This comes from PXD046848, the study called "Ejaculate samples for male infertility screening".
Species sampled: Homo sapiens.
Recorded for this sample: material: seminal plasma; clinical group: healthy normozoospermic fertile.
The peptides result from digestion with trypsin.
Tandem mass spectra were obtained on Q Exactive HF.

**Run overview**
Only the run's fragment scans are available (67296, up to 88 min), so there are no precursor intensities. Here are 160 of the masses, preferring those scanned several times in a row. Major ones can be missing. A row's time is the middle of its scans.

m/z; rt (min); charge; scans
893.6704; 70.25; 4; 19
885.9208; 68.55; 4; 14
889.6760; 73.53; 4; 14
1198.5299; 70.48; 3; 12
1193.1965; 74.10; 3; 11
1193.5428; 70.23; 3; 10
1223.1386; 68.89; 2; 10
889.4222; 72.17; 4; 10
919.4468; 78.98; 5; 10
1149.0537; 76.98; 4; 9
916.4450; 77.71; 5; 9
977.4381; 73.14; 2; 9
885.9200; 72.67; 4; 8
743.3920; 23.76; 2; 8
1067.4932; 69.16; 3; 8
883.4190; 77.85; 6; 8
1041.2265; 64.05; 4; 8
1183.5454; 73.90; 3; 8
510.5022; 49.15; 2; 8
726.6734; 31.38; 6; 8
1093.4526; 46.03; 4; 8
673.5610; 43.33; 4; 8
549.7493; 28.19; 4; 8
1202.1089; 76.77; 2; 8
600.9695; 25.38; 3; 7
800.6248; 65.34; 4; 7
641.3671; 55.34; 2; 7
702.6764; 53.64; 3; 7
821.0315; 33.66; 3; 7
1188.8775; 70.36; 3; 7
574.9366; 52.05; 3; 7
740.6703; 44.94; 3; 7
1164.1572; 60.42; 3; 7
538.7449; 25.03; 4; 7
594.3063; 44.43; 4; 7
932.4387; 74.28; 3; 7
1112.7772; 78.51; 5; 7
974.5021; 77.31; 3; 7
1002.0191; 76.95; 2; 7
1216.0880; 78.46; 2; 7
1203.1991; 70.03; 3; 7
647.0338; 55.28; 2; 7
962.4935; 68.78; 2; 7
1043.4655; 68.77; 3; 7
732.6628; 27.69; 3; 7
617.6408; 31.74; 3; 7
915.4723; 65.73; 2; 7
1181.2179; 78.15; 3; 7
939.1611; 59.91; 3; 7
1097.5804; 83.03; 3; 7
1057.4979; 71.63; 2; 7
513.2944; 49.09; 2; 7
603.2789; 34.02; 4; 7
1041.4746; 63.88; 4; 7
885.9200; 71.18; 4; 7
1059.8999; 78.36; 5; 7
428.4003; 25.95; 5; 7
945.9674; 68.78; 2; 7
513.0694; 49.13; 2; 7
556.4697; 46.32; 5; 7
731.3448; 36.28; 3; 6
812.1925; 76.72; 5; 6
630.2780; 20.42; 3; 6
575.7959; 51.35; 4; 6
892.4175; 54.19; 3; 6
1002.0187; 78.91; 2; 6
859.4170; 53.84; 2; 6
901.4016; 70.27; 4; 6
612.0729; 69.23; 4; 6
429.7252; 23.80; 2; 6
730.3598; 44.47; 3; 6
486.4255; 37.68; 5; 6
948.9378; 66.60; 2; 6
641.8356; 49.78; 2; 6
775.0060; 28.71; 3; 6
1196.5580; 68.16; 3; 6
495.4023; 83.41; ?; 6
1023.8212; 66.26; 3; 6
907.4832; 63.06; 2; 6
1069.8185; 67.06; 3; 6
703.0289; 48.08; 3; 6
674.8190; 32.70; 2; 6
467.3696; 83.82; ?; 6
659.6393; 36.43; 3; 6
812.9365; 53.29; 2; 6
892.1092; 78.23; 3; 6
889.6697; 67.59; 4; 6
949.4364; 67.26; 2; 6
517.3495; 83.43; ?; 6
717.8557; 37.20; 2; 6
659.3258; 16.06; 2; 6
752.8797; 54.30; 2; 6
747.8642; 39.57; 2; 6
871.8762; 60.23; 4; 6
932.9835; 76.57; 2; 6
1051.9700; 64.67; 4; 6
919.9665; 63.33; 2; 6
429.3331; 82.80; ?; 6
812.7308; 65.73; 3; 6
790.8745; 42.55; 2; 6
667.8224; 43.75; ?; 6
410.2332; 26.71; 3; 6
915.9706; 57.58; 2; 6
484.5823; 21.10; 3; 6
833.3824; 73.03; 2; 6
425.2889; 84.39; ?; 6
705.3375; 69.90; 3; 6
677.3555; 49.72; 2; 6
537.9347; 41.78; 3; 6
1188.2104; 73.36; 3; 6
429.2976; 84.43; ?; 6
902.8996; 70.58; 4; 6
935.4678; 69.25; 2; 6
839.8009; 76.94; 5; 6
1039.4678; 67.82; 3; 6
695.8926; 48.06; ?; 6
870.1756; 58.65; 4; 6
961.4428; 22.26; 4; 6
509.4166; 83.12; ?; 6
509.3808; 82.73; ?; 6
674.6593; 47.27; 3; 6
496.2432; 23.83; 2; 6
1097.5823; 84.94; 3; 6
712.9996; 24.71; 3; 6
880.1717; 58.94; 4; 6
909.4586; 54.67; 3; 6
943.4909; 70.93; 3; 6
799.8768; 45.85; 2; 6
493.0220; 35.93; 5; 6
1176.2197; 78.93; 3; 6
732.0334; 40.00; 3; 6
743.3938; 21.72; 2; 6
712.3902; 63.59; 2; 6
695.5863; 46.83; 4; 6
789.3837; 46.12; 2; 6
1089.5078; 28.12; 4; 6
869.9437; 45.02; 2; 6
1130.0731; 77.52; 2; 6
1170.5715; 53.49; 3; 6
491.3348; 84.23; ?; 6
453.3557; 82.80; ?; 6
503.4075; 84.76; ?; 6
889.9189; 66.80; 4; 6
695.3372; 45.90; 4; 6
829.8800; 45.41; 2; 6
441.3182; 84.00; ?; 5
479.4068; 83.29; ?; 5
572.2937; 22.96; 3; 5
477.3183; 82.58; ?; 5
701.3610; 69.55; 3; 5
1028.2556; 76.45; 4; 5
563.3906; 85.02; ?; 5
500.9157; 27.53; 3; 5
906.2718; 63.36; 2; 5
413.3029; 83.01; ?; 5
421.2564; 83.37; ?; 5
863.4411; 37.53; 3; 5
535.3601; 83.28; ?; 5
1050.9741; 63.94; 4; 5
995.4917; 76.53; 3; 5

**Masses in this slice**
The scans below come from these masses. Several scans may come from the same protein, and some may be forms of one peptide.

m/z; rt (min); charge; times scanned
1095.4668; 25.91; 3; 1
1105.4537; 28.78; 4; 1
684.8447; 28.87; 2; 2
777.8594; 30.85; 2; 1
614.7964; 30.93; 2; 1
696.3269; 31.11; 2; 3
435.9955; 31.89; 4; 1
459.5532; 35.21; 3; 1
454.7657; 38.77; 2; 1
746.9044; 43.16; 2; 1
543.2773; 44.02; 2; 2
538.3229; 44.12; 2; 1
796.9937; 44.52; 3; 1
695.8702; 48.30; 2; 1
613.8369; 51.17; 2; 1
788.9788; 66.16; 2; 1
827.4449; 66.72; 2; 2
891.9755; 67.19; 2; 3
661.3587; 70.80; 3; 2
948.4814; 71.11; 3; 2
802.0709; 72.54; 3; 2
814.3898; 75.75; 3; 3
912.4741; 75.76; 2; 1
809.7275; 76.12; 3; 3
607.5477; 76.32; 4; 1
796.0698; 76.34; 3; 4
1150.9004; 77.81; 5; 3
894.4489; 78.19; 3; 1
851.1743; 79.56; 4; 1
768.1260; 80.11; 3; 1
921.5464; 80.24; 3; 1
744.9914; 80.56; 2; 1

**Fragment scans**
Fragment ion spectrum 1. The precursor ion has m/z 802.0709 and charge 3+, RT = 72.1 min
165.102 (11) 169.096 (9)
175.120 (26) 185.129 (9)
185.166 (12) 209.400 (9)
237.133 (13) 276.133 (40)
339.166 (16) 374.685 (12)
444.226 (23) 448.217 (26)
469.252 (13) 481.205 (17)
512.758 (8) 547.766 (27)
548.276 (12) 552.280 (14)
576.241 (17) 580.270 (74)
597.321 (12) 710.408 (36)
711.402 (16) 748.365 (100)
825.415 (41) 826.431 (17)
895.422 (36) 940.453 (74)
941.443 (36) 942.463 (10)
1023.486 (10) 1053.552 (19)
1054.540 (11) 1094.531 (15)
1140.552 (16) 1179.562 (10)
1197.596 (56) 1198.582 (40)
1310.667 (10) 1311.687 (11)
Interpretation: HVEDVPAFQALGSLN(deam)DLQFFR - near certain
Matched peaks:
748.365  b7
580.270  b5
940.453  y7
1197.596  y10
825.415  y6
276.133  int FQ
710.408  y5
895.422  b8
547.766  b10(2+)
175.120  y1
448.217  b8(2+)
444.226  int PAFQ
1053.552  y8
481.205  b4
339.166  b6(2+)
1140.552  y9
1094.531  b10
552.280  a5
237.133  b2
469.252  y3
374.685  b7(2+)
597.321  y4
1310.667  y11
1179.562  y10-H2O
1023.486  b9
185.129  int AL
169.096  int PA

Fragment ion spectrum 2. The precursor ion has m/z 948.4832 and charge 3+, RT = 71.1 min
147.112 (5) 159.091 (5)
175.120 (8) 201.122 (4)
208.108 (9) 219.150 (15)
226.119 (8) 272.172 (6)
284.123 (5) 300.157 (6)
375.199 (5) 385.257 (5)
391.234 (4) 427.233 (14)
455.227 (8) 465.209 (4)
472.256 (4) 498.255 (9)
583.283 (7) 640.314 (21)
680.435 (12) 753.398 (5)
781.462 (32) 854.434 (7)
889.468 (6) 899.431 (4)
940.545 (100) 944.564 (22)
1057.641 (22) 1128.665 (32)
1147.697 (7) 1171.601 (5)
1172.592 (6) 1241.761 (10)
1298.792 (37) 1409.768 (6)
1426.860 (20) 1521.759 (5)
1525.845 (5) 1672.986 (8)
Interpretation: VSVPDANGPSVGEIPQSELILYLSAC(cam)K - toss-up
Matched peaks:
498.255  b5
854.434  y7
147.112  y1
465.209  y4

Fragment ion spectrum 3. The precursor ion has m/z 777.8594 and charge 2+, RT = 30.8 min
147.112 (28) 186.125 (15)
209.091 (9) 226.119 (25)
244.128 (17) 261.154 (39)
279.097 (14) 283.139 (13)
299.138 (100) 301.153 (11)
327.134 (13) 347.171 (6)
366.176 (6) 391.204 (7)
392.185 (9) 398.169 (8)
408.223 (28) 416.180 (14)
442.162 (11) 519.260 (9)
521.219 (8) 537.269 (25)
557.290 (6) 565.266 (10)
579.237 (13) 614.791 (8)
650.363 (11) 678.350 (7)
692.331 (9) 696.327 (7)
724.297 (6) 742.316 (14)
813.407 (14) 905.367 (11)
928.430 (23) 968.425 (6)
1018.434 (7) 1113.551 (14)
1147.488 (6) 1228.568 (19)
Interpretation: YYDGKDYIEFNK - near certain
Matched peaks:
299.138  a2
261.154  y2
147.112  y1
408.223  y3
537.269  y4
928.430  y7
1228.568  y10
244.128  y2-NH3
186.125  int GK
813.407  y6
1113.551  y9
742.316  b6
279.097  int YD
327.134  b2
650.363  y5
905.367  b7
442.162  b3
519.260  y4-H2O
521.219  int DYIE
614.791  y10(2+)
1018.434  b8
696.327  y11(2+)
391.204  y3-NH3
724.297  b6-H2O
557.290  y9(2+)
1147.488  b9

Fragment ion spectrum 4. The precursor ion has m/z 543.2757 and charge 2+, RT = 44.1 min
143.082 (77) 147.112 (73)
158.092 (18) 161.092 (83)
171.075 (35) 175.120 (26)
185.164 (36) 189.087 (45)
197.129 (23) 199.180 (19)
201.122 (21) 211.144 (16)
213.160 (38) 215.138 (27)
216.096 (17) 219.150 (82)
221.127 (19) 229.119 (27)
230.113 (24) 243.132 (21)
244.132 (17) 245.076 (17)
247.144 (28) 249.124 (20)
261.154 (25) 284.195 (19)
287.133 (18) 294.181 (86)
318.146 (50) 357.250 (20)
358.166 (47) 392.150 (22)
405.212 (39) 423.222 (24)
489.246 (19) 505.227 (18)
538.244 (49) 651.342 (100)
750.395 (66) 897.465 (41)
Interpretation: STFVLDEFK - very likely
Matched peaks:
651.342  y5
294.181  y2
161.092  a2
219.150  int FV-CO
147.112  y1
750.395  y6
318.146  b3-H2O
538.244  y4
189.087  b2
897.465  y7
405.212  y3-H2O
213.160  int VL
185.164  int VL-CO
171.075  b2-H2O
247.144  int FV
229.119  int LD
423.222  y3
201.122  int LD-CO
249.124  int TF
221.127  int TF-CO
505.227  int LDEF
245.076  int DE

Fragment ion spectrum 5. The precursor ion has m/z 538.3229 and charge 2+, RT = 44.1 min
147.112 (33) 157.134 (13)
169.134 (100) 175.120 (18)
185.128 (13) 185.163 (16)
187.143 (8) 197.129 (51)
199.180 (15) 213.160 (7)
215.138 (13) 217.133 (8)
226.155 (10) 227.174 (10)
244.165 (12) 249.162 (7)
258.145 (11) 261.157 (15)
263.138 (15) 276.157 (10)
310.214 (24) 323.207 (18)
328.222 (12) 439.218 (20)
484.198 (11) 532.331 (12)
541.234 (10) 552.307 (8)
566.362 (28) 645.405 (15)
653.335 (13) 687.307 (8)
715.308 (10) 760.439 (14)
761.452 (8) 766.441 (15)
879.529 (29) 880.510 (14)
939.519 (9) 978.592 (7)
Interpretation: PVLLTLYEK - near certain
Matched peaks:
169.134  a2
197.129  b2
147.112  y1
879.529  y7
310.214  b3
439.218  y3
766.441  y6
328.222  int LLT
258.145  y2-H2O
276.157  y2
552.307  y4
978.592  y8
213.160  int VL

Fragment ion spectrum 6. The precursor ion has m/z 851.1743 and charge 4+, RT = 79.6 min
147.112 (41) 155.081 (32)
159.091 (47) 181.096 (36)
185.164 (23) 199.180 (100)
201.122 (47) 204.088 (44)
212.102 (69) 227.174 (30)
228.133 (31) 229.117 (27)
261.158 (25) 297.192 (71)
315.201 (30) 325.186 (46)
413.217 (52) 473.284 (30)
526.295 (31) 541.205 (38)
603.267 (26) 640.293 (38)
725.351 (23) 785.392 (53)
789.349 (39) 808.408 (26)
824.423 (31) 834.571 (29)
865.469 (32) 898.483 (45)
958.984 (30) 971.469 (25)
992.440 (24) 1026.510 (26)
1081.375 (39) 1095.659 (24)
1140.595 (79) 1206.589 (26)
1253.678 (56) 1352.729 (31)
Interpretation: AREDIFMETLKDIVEYYNDSNGSHVLQGR as its M+2 isotope - long shot; AREDIFMETLKDIVEYYNDSN(deam)GSHVLQGR as its M+1 isotope - long shot
Matched peaks (top candidate):
473.284  y4
1206.589  b10
992.440  b8
725.351  b12(2+)

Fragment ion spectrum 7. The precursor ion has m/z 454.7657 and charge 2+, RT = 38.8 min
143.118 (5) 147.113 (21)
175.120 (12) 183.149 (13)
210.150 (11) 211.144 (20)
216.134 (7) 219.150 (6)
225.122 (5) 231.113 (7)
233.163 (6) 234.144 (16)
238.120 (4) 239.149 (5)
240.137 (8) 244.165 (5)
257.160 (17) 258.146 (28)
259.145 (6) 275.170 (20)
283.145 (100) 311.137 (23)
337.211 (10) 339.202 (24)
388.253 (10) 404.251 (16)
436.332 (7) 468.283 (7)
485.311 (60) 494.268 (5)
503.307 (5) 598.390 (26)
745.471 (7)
Interpretation: YFLPLQK - near certain
Matched peaks:
283.145  a2
485.311  y4
258.146  y2-NH3
598.390  y5
339.202  int PLQ
311.137  b2
147.113  y1
211.144  int LP
275.170  y2
257.160  y2-H2O
183.149  int LP-CO
388.253  y3
468.283  y4-NH3

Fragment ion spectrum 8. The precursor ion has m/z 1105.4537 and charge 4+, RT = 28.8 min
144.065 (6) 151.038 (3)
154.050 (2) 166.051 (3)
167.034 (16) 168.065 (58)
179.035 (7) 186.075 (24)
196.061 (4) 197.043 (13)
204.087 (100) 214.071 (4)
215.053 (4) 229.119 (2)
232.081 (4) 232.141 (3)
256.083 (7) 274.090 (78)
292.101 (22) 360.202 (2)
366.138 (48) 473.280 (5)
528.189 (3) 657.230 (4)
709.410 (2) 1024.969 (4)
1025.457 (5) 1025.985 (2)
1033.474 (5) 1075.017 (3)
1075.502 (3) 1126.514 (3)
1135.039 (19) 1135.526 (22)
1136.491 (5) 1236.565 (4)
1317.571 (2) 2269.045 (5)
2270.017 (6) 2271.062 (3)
Interpretation: none found

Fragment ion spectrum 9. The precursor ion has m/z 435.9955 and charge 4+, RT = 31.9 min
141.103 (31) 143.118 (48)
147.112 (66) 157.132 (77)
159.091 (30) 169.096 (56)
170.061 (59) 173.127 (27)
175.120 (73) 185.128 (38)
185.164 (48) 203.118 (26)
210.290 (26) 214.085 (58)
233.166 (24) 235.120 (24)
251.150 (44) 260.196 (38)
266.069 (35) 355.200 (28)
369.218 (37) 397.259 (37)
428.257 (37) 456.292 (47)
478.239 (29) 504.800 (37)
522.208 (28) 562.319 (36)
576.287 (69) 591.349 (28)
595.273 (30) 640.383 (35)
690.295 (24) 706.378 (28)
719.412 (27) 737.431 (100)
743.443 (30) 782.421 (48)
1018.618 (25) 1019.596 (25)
Interpretation: LAQC(cam)LHPALPSGVHLK - very likely
Matched peaks:
737.431  y7
157.132  a2
147.112  y1
260.196  y2
185.128  b2
397.259  y3
369.218  y7(2+)
640.383  y6
478.239  int PSGVH
706.378  y13-NH3(2+)
355.200  int LPSG
719.412  y7-H2O
1018.618  y10

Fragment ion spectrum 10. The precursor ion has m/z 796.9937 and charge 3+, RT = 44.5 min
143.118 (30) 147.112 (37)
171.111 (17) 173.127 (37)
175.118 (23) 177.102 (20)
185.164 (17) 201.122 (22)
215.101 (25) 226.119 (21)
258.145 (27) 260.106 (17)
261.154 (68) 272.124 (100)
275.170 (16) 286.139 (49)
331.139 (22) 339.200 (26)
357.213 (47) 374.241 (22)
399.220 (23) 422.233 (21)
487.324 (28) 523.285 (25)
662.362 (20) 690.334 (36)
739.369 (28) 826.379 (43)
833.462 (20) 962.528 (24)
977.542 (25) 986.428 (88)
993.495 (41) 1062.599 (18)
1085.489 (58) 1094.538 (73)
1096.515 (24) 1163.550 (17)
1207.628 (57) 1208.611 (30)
Interpretation: GFQC(cam)C(cam)SSFC(cam)GIVC(cam)SSETFQK - very likely
Matched peaks:
986.428  y8
1085.489  y9
826.379  y7
147.112  y1
739.369  y6
258.145  y2-NH3
523.285  y4
422.233  y3
177.102  a2
275.170  y2

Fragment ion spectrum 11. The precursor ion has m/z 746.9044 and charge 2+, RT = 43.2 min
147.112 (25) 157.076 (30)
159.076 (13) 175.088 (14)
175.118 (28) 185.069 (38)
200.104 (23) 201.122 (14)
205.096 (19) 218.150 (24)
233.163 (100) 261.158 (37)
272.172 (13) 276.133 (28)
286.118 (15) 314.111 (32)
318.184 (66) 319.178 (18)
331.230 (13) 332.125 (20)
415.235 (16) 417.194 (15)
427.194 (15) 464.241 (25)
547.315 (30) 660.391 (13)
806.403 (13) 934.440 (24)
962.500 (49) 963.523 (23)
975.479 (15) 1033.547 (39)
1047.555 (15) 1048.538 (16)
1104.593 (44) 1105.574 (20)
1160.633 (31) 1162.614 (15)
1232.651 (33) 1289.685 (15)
Interpretation: LFGAAASQSLTDIAK - near certain
Matched peaks:
233.163  a2
318.184  b3
962.500  y9
1104.593  y11
1033.547  y10
261.158  b2
1232.651  y13
547.315  y5
276.133  int FGA
147.112  y1
218.150  y2
200.104  int GAA
205.096  int FG
417.194  int SLTD
1047.555  b11
201.122  y2-NH3
331.230  y3
660.391  y6
159.076  int AS

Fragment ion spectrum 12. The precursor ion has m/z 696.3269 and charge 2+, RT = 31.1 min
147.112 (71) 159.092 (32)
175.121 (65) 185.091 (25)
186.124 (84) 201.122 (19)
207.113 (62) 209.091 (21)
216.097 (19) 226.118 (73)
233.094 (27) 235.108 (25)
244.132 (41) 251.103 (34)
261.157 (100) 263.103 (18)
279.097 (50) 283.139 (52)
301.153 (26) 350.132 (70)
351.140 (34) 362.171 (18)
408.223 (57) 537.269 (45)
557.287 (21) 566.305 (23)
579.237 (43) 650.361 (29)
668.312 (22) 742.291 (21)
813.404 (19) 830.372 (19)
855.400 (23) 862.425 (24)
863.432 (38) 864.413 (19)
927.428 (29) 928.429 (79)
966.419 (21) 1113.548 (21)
Relative to scan 3, the neutral mass is about 163.07 Da lighter. Shared peaks include that scan's y2, y3, y4, y5, y6, y7, y9 and y9(2+). Shifted by that mass: that scan's b3 to 279.097 (b2 here), b6 to 579.237 (b5 here), b7 to 742.291 (b6 here).
Interpretation: YDGKDYIEFNK - near certain
Matched peaks:
261.157  y2
186.124  int GK
928.429  y7
147.112  y1
408.223  y3
279.097  b2
537.269  y4
579.237  b5
244.132  y2-NH3
251.103  a2
650.361  y5
855.400  b7
557.287  y9(2+)
966.419  b8-H2O
1113.548  y9
742.291  b6
813.404  y6

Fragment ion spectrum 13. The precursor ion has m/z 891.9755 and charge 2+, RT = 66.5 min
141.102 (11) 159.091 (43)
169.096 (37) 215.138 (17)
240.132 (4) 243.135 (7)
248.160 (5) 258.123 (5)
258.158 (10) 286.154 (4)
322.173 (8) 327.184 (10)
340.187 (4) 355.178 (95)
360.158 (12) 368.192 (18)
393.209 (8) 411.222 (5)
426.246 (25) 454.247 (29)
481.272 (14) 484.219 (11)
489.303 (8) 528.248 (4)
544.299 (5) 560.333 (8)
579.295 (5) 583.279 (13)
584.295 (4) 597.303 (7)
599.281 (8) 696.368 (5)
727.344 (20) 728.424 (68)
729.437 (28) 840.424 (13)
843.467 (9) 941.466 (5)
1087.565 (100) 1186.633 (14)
Interpretation: EIPAWVPFDPAAQITK - near certain
Matched peaks:
1087.565  y10
355.178  int PAW
728.424  y7
159.091  immonium W
169.096  int PA
454.247  int PAWV
368.192  int PAAQ
215.138  a2
1186.633  y11
360.158  int PFD
141.102  int PA-CO
258.158  int WV-CO
843.467  y8
322.173  b3-H2O
599.281  int PFDPAA
489.303  y4
393.209  b4-H2O
560.333  y5
243.135  b2
597.303  b5
544.299  y10(2+)
696.368  b6
579.295  b5-H2O
411.222  b4
258.123  int AW
248.160  y2
240.132  int PAA
340.187  b3
286.154  int WV
528.248  int PFDPA

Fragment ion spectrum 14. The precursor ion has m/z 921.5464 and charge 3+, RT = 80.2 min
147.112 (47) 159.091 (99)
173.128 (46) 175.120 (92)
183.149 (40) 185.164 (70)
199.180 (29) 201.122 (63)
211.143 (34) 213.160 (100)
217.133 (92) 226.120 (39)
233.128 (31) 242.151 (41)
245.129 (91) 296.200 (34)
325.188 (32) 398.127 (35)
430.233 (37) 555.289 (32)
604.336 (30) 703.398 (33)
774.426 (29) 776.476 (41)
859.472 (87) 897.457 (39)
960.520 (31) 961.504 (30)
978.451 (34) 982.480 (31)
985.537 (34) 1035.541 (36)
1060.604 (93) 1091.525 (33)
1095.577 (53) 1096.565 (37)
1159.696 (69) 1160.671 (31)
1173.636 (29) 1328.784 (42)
Interpretation: VLISLLDKPEIGPQVVGNLFLEVIR as its M+1 isotope - toss-up
Matched peaks:
213.160  b2
1060.604  y9
175.120  y1
185.164  a2
1159.696  y10
776.476  y6
325.188  int PQV

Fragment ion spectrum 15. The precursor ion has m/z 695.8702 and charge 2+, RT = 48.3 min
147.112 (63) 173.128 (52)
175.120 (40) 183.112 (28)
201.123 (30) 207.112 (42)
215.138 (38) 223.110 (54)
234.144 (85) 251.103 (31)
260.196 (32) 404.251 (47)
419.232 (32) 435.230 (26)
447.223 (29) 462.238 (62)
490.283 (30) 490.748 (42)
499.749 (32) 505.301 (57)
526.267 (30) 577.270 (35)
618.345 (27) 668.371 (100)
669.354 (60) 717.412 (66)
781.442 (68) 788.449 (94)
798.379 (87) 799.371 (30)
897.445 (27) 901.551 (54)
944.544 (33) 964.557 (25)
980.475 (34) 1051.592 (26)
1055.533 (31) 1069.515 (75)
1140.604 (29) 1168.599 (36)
Interpretation: YSLT(-h2o)YIYTGLSK - very likely
Matched peaks:
668.371  y6
234.144  y2
781.442  y7
147.112  y1
505.301  y5
223.110  a2
404.251  y4
419.232  a4
251.103  b2
447.223  b4

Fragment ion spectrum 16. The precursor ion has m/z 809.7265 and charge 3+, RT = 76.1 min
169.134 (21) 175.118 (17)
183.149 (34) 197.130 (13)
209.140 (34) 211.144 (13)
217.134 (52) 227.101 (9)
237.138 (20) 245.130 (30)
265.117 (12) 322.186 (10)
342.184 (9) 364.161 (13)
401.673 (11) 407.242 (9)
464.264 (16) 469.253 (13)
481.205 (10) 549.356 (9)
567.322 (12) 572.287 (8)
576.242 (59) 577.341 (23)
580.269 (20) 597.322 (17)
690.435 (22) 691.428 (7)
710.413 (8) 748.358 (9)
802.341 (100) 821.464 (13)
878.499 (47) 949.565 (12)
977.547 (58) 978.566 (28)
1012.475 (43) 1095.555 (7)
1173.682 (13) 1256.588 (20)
Interpretation: HVEDVPAFQALGSLNDLQFFR + an aluminium ion in place of three protons (+23.958 Da) (site open) - toss-up
Matched peaks:
209.140  a2
580.269  b5
175.118  y1
469.253  y3
481.205  b4
322.186  y2
748.358  b7

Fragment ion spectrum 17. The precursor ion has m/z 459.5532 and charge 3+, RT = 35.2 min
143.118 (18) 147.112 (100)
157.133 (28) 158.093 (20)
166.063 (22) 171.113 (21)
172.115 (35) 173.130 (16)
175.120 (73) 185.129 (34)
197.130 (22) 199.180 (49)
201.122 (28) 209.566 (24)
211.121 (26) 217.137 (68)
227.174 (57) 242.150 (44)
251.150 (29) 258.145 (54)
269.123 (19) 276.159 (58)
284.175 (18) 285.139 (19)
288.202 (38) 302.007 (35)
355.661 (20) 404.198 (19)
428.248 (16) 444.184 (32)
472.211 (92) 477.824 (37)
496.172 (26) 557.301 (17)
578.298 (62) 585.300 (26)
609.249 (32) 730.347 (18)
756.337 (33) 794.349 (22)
Interpretation: AREDIFMETLK plus an aluminium ion in place of three protons (+23.958 Da), site not determined - very likely
Matched peaks:
147.112  y1
756.337  b6
444.184  b7(2+)
609.249  b5
496.172  b4
211.121  b2-NH3

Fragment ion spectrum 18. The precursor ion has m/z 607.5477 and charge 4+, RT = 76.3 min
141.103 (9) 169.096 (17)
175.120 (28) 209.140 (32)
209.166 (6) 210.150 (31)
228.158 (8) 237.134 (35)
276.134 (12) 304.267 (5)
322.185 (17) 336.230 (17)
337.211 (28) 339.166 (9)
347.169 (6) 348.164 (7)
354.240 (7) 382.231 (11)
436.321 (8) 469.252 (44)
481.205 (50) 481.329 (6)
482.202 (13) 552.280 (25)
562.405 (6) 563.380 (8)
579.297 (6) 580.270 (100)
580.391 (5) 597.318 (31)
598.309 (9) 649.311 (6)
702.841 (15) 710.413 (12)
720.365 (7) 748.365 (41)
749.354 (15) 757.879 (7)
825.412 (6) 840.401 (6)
Against scan 1, the neutral mass is about 22.97 Da heavier. Shared peaks include that scan's b2, b4, b5, b6(2+), b7, y1, y3 and y4.
Interpretation: HVEDVPAFQALGSLNDLQFFR with an aluminium ion in place of three protons (+23.958 Da); the site is not settled - very likely
Matched peaks:
580.270  b5
481.205  b4
469.252  y3
748.365  b7
237.134  b2
209.140  a2
597.318  y4
175.120  y1
322.185  y2
169.096  int PA
702.841  y12(2+)
276.134  int FQ
141.103  int PA-CO
339.166  b6(2+)
720.365  a7
757.879  y13-H2O(2+)
348.164  b3-H2O
347.169  int AFQ
840.401  y14(2+)

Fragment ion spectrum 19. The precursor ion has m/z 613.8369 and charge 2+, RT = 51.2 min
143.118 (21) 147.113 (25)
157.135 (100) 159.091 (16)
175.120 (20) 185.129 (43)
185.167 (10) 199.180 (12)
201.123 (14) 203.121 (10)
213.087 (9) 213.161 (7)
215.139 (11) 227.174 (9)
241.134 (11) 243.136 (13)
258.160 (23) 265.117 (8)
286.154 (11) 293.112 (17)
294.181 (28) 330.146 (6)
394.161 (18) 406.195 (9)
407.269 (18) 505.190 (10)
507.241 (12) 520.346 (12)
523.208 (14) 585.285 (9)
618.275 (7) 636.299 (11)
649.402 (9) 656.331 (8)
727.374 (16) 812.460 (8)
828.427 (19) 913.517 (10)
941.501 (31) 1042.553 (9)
Interpretation: ALETYEIIFK - near certain
Matched peaks:
157.135  a2
185.129  b2
294.181  y2
147.113  y1
407.269  y3
394.161  int ETY
523.208  int ETYE
243.136  int LE
520.346  y4
215.139  int LE-CO
913.517  y7
1042.553  y8
649.402  y5
812.460  y6

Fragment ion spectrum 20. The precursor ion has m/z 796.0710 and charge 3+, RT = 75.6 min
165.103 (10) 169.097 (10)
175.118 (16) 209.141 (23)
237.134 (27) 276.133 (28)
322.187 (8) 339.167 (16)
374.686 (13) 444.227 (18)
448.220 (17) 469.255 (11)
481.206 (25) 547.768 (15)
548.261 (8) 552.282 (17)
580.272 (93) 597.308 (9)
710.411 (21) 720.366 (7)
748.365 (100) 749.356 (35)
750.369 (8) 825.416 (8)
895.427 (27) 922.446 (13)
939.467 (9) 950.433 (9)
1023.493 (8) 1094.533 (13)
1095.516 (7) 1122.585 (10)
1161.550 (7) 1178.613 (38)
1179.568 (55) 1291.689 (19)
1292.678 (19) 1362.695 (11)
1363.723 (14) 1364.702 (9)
Relative to scan 1, the neutral mass is about 18.00 Da lighter. Shared peaks include scan 1's b9, b10, b10(2+), y1, y3, y4, y5 and y6. Moved by the same mass: scan 1's y7 to 922.446, y11 to 1292.678.
Interpretation: HVEDVPAFQALGSLN(-nh3)DLQFFR - likely
Matched peaks:
748.365  b7
580.272  b5
1179.568  y10
276.133  int FQ
895.427  b8
237.134  b2
481.206  b4
209.141  a2
710.411  y5
1292.678  y11
444.227  int PAFQ
448.220  b8(2+)
552.282  a5
339.167  b6(2+)
175.118  y1
547.768  b10(2+)
1363.723  y12
374.686  b7(2+)
1094.533  b10
922.446  y7
469.255  y3
169.097  int PA
597.308  y4
1023.493  b9
825.416  y6
322.187  y2
720.366  a7
1161.550  y10-H2O

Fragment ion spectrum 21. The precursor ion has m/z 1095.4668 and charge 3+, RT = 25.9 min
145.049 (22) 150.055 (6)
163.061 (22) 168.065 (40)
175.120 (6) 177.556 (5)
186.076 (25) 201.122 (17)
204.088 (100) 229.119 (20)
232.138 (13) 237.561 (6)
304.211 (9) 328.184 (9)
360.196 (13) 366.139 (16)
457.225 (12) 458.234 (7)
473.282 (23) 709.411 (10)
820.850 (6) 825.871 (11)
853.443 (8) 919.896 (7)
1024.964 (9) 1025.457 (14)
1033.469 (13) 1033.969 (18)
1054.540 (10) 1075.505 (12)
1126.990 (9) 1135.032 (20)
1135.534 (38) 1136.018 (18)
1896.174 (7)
Interpretation: unidentified

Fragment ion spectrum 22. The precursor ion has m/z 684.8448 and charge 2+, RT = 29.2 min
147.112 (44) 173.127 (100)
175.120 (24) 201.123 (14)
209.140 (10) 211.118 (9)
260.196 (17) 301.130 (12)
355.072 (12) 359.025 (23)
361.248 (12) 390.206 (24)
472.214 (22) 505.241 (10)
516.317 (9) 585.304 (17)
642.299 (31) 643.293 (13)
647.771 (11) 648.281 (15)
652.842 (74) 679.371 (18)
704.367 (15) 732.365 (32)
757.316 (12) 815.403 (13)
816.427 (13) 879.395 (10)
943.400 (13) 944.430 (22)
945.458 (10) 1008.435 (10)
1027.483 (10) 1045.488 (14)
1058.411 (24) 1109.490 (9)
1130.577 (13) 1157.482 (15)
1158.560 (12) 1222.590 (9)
Interpretation: AREDIFM(ox)ETLK - near certain
Matched peaks:
652.842  prec-CH4SO(2+)
147.112  y1
732.365  b6
472.214  b4
260.196  y2
585.304  b5
704.367  a6
1045.488  b9-CH4SO
815.403  b7-CH4SO
361.248  y3
879.395  b7
1008.435  b8
1109.490  b9
211.118  b2-NH3
1222.590  b10

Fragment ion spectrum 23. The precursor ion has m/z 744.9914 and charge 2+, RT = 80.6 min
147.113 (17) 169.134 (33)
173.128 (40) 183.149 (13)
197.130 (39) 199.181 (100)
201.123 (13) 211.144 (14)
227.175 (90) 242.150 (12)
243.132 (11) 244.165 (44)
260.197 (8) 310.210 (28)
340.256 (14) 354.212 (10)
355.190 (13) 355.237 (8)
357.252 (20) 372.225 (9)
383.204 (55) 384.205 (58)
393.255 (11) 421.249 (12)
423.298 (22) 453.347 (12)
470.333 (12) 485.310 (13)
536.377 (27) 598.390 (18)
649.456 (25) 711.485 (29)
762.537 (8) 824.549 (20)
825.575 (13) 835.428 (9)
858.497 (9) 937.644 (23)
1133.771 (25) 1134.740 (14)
Interpretation: ILEPVLLLLLQPK - near certain
Matched peaks:
199.181  a2
227.175  b2
244.165  y2
197.130  int PV
169.134  int PV-CO
711.485  y6
310.210  int PVL
536.377  int PVLLL
1133.771  y10
937.644  y8
423.298  int PVLL
824.549  y7
598.390  y5
147.113  y1
340.256  int LLL
485.310  y4
242.150  int LQ
243.132  int LE
354.212  y3-H2O
372.225  y3
355.237  int LLQ

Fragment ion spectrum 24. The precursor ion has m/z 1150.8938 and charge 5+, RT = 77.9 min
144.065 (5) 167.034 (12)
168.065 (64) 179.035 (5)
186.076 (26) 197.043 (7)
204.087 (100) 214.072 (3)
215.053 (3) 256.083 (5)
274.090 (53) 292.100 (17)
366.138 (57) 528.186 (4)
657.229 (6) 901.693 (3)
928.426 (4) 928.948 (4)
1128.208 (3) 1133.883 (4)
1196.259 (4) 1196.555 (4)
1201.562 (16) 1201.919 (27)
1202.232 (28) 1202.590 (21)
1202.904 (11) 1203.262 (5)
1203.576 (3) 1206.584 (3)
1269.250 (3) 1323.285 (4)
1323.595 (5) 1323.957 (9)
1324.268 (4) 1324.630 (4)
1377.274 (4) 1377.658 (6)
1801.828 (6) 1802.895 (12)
Interpretation: none found

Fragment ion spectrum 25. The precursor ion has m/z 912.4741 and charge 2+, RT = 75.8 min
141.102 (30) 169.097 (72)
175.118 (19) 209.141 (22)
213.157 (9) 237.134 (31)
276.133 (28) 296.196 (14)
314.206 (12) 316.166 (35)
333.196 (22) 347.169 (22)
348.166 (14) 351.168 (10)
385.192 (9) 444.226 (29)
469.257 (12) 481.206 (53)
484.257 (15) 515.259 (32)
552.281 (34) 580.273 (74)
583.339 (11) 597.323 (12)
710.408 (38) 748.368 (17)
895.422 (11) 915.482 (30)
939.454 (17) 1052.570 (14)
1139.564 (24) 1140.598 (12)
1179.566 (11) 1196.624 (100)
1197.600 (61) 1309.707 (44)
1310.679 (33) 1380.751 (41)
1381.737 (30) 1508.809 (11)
Compared with scan 1, this peptide measures about 580.26 Da lighter. Recurring here: scan 1's y1, y3, y4 and y5.
Interpretation: PAFQALGSLNDLQFFR - near certain
Matched peaks:
1196.624  y10
169.097  b2
1309.707  y11
1380.751  y12
710.408  y5
316.166  b3
515.259  b5
141.102  a2
444.226  b4
276.133  int FQ
1139.564  y9
175.118  y1
939.454  y7
1052.570  y8
597.323  y4
469.257  y3
1508.809  y13
1179.566  y10-NH3

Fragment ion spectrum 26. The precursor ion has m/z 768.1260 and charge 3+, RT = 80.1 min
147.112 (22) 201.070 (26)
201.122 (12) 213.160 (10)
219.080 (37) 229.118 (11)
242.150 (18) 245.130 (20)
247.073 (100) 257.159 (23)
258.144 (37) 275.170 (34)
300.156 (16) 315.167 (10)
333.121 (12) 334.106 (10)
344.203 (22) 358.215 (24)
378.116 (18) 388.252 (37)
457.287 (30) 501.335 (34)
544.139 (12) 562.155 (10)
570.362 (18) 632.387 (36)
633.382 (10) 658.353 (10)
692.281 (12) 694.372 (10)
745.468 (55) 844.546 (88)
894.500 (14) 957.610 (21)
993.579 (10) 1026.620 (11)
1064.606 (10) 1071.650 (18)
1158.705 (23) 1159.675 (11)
Interpretation: LLRPTLQFGLVAVSIYVGLSR - very likely
Matched peaks:
358.215  y3-NH3
257.159  y5-H2O(2+)
245.130  y2-NH3
570.362  b10(2+)
894.500  y8
1026.620  b9
993.579  y9
1064.606  y10
Apparently also in the isolation window: MDMSNIVLMLIQK, 2+, precursor 768.40. Ions: y1 147.112, b3 378.116, y5 632.387, b6 692.281, y6 745.468, y10 1158.705

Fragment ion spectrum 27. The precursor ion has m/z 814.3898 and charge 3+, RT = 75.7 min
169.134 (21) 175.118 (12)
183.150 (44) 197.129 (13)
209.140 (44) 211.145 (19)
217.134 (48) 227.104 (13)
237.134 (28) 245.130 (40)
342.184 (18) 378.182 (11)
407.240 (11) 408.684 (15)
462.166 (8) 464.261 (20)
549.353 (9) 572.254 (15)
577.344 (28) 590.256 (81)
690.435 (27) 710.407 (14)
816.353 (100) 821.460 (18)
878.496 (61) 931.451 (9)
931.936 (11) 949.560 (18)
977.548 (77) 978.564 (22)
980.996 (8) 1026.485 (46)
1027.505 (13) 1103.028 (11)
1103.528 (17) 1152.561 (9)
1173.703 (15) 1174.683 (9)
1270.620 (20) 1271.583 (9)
Interpretation: not identified

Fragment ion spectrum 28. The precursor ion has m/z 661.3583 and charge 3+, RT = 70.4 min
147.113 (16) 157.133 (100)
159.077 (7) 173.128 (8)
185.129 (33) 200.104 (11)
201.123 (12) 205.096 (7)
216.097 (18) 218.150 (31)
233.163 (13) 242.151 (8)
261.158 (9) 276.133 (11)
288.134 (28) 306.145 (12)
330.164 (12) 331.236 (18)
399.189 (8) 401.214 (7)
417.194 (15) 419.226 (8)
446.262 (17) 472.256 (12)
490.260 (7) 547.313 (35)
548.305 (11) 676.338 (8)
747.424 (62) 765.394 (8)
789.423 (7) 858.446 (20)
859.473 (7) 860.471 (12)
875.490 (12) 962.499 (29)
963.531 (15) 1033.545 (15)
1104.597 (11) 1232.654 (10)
Compared with scan 11, this peptide measures about 489.26 Da heavier. Recurring here: scan 11's y1, y2, y3, y5, y9, y10, y11 and y13.
Interpretation: AIGTFLFGAAASQSLTDIAK - near certain
Matched peaks:
157.133  a2
747.424  y7
547.313  y5
185.129  b2
218.150  y2
962.499  y9
288.134  int GTF-H2O
858.446  y8-NH3
331.236  y3
216.097  int SQ
446.262  y4
147.113  y1
1033.545  y10
875.490  y8
330.164  int LTD
860.471  b9-H2O
306.145  int GTF
472.256  b5-H2O
201.123  y2-NH3
276.133  int FGA
1104.597  y11
200.104  int GAA
1232.654  y13
261.158  int FL
242.151  b3
159.077  int GT
205.096  int FG
789.423  b8-H2O
490.260  b5

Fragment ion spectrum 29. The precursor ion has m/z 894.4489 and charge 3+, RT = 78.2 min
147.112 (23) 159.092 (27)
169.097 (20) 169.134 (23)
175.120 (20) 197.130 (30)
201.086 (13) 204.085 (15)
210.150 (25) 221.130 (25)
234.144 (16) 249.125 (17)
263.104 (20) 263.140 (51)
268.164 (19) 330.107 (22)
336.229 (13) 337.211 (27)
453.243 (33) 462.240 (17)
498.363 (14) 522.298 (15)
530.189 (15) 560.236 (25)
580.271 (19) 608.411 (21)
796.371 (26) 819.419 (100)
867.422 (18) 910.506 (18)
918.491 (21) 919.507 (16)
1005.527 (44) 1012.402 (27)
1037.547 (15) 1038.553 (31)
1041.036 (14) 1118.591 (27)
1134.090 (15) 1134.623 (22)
Interpretation: EM(ox)AEAYLGMPVANAVISVPAEFDLK - very likely
Matched peaks:
819.419  y7
1005.527  y9
453.243  int PVANA
1012.402  b9
1118.591  y10
560.236  int PAEFD
147.112  y1
330.107  b3-H2O
918.491  y8
268.164  int PVA
522.298  y4
530.189  b5-H2O

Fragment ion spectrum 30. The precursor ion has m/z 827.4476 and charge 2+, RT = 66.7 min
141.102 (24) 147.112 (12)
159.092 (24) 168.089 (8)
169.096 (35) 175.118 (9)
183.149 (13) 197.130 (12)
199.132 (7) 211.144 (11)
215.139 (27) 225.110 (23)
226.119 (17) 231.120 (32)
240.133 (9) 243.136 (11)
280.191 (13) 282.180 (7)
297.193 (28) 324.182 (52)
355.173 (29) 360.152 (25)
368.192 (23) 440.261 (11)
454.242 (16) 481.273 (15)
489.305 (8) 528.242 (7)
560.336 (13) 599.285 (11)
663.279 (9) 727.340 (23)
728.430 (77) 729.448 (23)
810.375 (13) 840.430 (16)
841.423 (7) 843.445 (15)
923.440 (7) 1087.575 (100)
Compared with scan 13, the neutral mass is about 129.06 Da lighter. The peaks in common include scan 13's y4, y5, y7 and y10.
Interpretation: IPAWVPFDPAAQITK - near certain
Matched peaks:
1087.575  y10
728.430  y7
355.173  int PAW
360.152  int PFD
159.092  immonium W
368.192  int PAAQ
454.242  int PAWV
843.445  y8
481.273  int PAAQI
183.149  a2
560.336  y5
147.112  y1
211.144  b2
599.285  int PFDPAA
240.133  int PAA
489.305  y4
282.180  b3
528.242  int PFDPA

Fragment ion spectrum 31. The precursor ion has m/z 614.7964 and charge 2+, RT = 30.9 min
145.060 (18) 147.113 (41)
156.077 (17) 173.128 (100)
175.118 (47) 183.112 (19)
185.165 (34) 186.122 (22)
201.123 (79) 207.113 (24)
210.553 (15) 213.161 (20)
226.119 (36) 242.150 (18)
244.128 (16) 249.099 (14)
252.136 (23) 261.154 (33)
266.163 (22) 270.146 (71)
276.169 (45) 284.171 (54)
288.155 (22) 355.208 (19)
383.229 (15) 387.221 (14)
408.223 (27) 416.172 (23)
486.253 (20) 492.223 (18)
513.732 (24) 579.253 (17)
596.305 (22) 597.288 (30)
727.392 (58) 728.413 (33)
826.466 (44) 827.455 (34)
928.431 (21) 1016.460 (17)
Relative to scan 12, the neutral mass is about 163.06 Da lighter. The peaks in common include that scan's y1, y2, y3 and y7. Moved by the same mass: that scan's b5 to 416.172 (b4 here).
Interpretation: DGKDYIEFNK - very likely
Matched peaks:
147.113  y1
261.154  y2
408.223  y3
416.172  b4
928.431  y7
145.060  a2
244.128  y2-NH3

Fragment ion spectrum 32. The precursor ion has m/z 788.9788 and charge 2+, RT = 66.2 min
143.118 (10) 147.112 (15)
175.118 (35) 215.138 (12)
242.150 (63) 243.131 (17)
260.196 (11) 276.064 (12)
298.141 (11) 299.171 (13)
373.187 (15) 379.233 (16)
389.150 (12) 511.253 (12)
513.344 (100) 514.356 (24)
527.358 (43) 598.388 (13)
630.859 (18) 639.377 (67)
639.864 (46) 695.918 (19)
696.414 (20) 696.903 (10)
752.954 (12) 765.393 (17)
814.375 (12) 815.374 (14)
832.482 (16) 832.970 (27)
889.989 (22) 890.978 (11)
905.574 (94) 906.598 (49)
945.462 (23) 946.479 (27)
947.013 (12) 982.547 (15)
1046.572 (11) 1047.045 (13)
Interpretation: LQMVTVPPIAPGILK - near certain
Matched peaks:
905.574  y9
242.150  b2
527.358  y5
379.233  int PPIA
373.187  b3
147.112  y1
598.388  y6
260.196  y2

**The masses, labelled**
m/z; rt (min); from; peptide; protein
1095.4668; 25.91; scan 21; unassigned; -
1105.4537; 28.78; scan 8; unassigned; -
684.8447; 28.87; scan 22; AREDIFM(ox)ETLK; AZGP1
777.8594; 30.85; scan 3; YYDGKDYIEFNK; AZGP1
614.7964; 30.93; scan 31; DGKDYIEFNK; AZGP1
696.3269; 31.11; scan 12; YDGKDYIEFNK; AZGP1
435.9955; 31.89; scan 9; LAQC(cam)LHPALPSGVHLK; DOP1B
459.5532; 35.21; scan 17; AREDIFMETLK, carrying an aluminium ion in place of three protons (+23.958 Da) at an undetermined site; AZGP1
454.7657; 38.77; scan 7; YFLPLQK; DOP1B
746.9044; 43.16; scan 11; LFGAAASQSLTDIAK; PLPP1
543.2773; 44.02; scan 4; STFVLDEFK; EEF1G
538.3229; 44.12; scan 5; PVLLTLYEK; DOP1B
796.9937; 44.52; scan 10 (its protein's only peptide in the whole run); GFQC(cam)C(cam)SSFC(cam)GIVC(cam)SSETFQK; WFDC13 (rests on one peptide)
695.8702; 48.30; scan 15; YSLT(-h2o)YIYTGLSK; AZGP1
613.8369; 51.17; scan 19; ALETYEIIFK; DOP1B (or a close relative)
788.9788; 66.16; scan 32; LQMVTVPPIAPGILK; DOP1B
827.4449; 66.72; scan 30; IPAWVPFDPAAQITK; AZGP1
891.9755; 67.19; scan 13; EIPAWVPFDPAAQITK; AZGP1
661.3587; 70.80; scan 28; AIGTFLFGAAASQSLTDIAK; PLPP1
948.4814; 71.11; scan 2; VSVPDANGPSVGEIPQSELILYLSAC(cam)K (uncertain); DOP1B, if the peptide is right
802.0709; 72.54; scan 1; HVEDVPAFQALGSLN(deam)DLQFFR; AZGP1
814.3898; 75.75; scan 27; unassigned; -
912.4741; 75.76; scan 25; PAFQALGSLNDLQFFR; AZGP1
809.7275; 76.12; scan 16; HVEDVPAFQALGSLNDLQFFR with an aluminium ion in place of three protons (+23.958 Da) (unlocalised) (only a guess); AZGP1, if the peptide is right
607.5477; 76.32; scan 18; HVEDVPAFQALGSLNDLQFFR plus an aluminium ion in place of three protons (+23.958 Da), site not determined; AZGP1
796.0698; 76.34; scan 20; HVEDVPAFQALGSLN(-nh3)DLQFFR (uncertain); AZGP1, if the peptide is right
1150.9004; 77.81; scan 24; unassigned; -
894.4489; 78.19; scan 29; EM(ox)AEAYLGMPVANAVISVPAEFDLK; HSPA13
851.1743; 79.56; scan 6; AREDIFMETLKDIVEYYNDSNGSHVLQGR as its M+2 isotope (only a guess); AZGP1, if the peptide is right
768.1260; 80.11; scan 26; LLRPTLQFGLVAVSIYVGLSR; PLPP1
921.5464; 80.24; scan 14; VLISLLDKPEIGPQVVGNLFLEVIR as its M+1 isotope (uncertain); DOP1B, if the peptide is right
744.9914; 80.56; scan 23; ILEPVLLLLLQPK; DOP1B

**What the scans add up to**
- Scans 1, 3, 12, 13, 15, 17, 18, 22, 25, 30 and 31: 9 peptides of Zinc-alpha-2-glycoprotein (AZGP1, P25311). These scans cover residues 28-60, 92-102 and 138-165 of its 298 residues. Scans 6, 16 and 20 may belong here too.
- Scans 5, 7, 9, 19, 23 and 32: 6 peptides of Protein DOP1B (DOP1B, Q9Y3R5). These scans cover residues 67-92, 123-138, 850-864 and 995-1007 of its 2298 residues. 1 of the peptides could also come from a close relative. Scans 2 and 14 may belong here too.
- Scans 11, 26 and 28: 3 peptides of Phospholipid phosphatase 1 (PLPP1, O14494). These scans cover residues 101-120 and 197-217 of its 284 residues.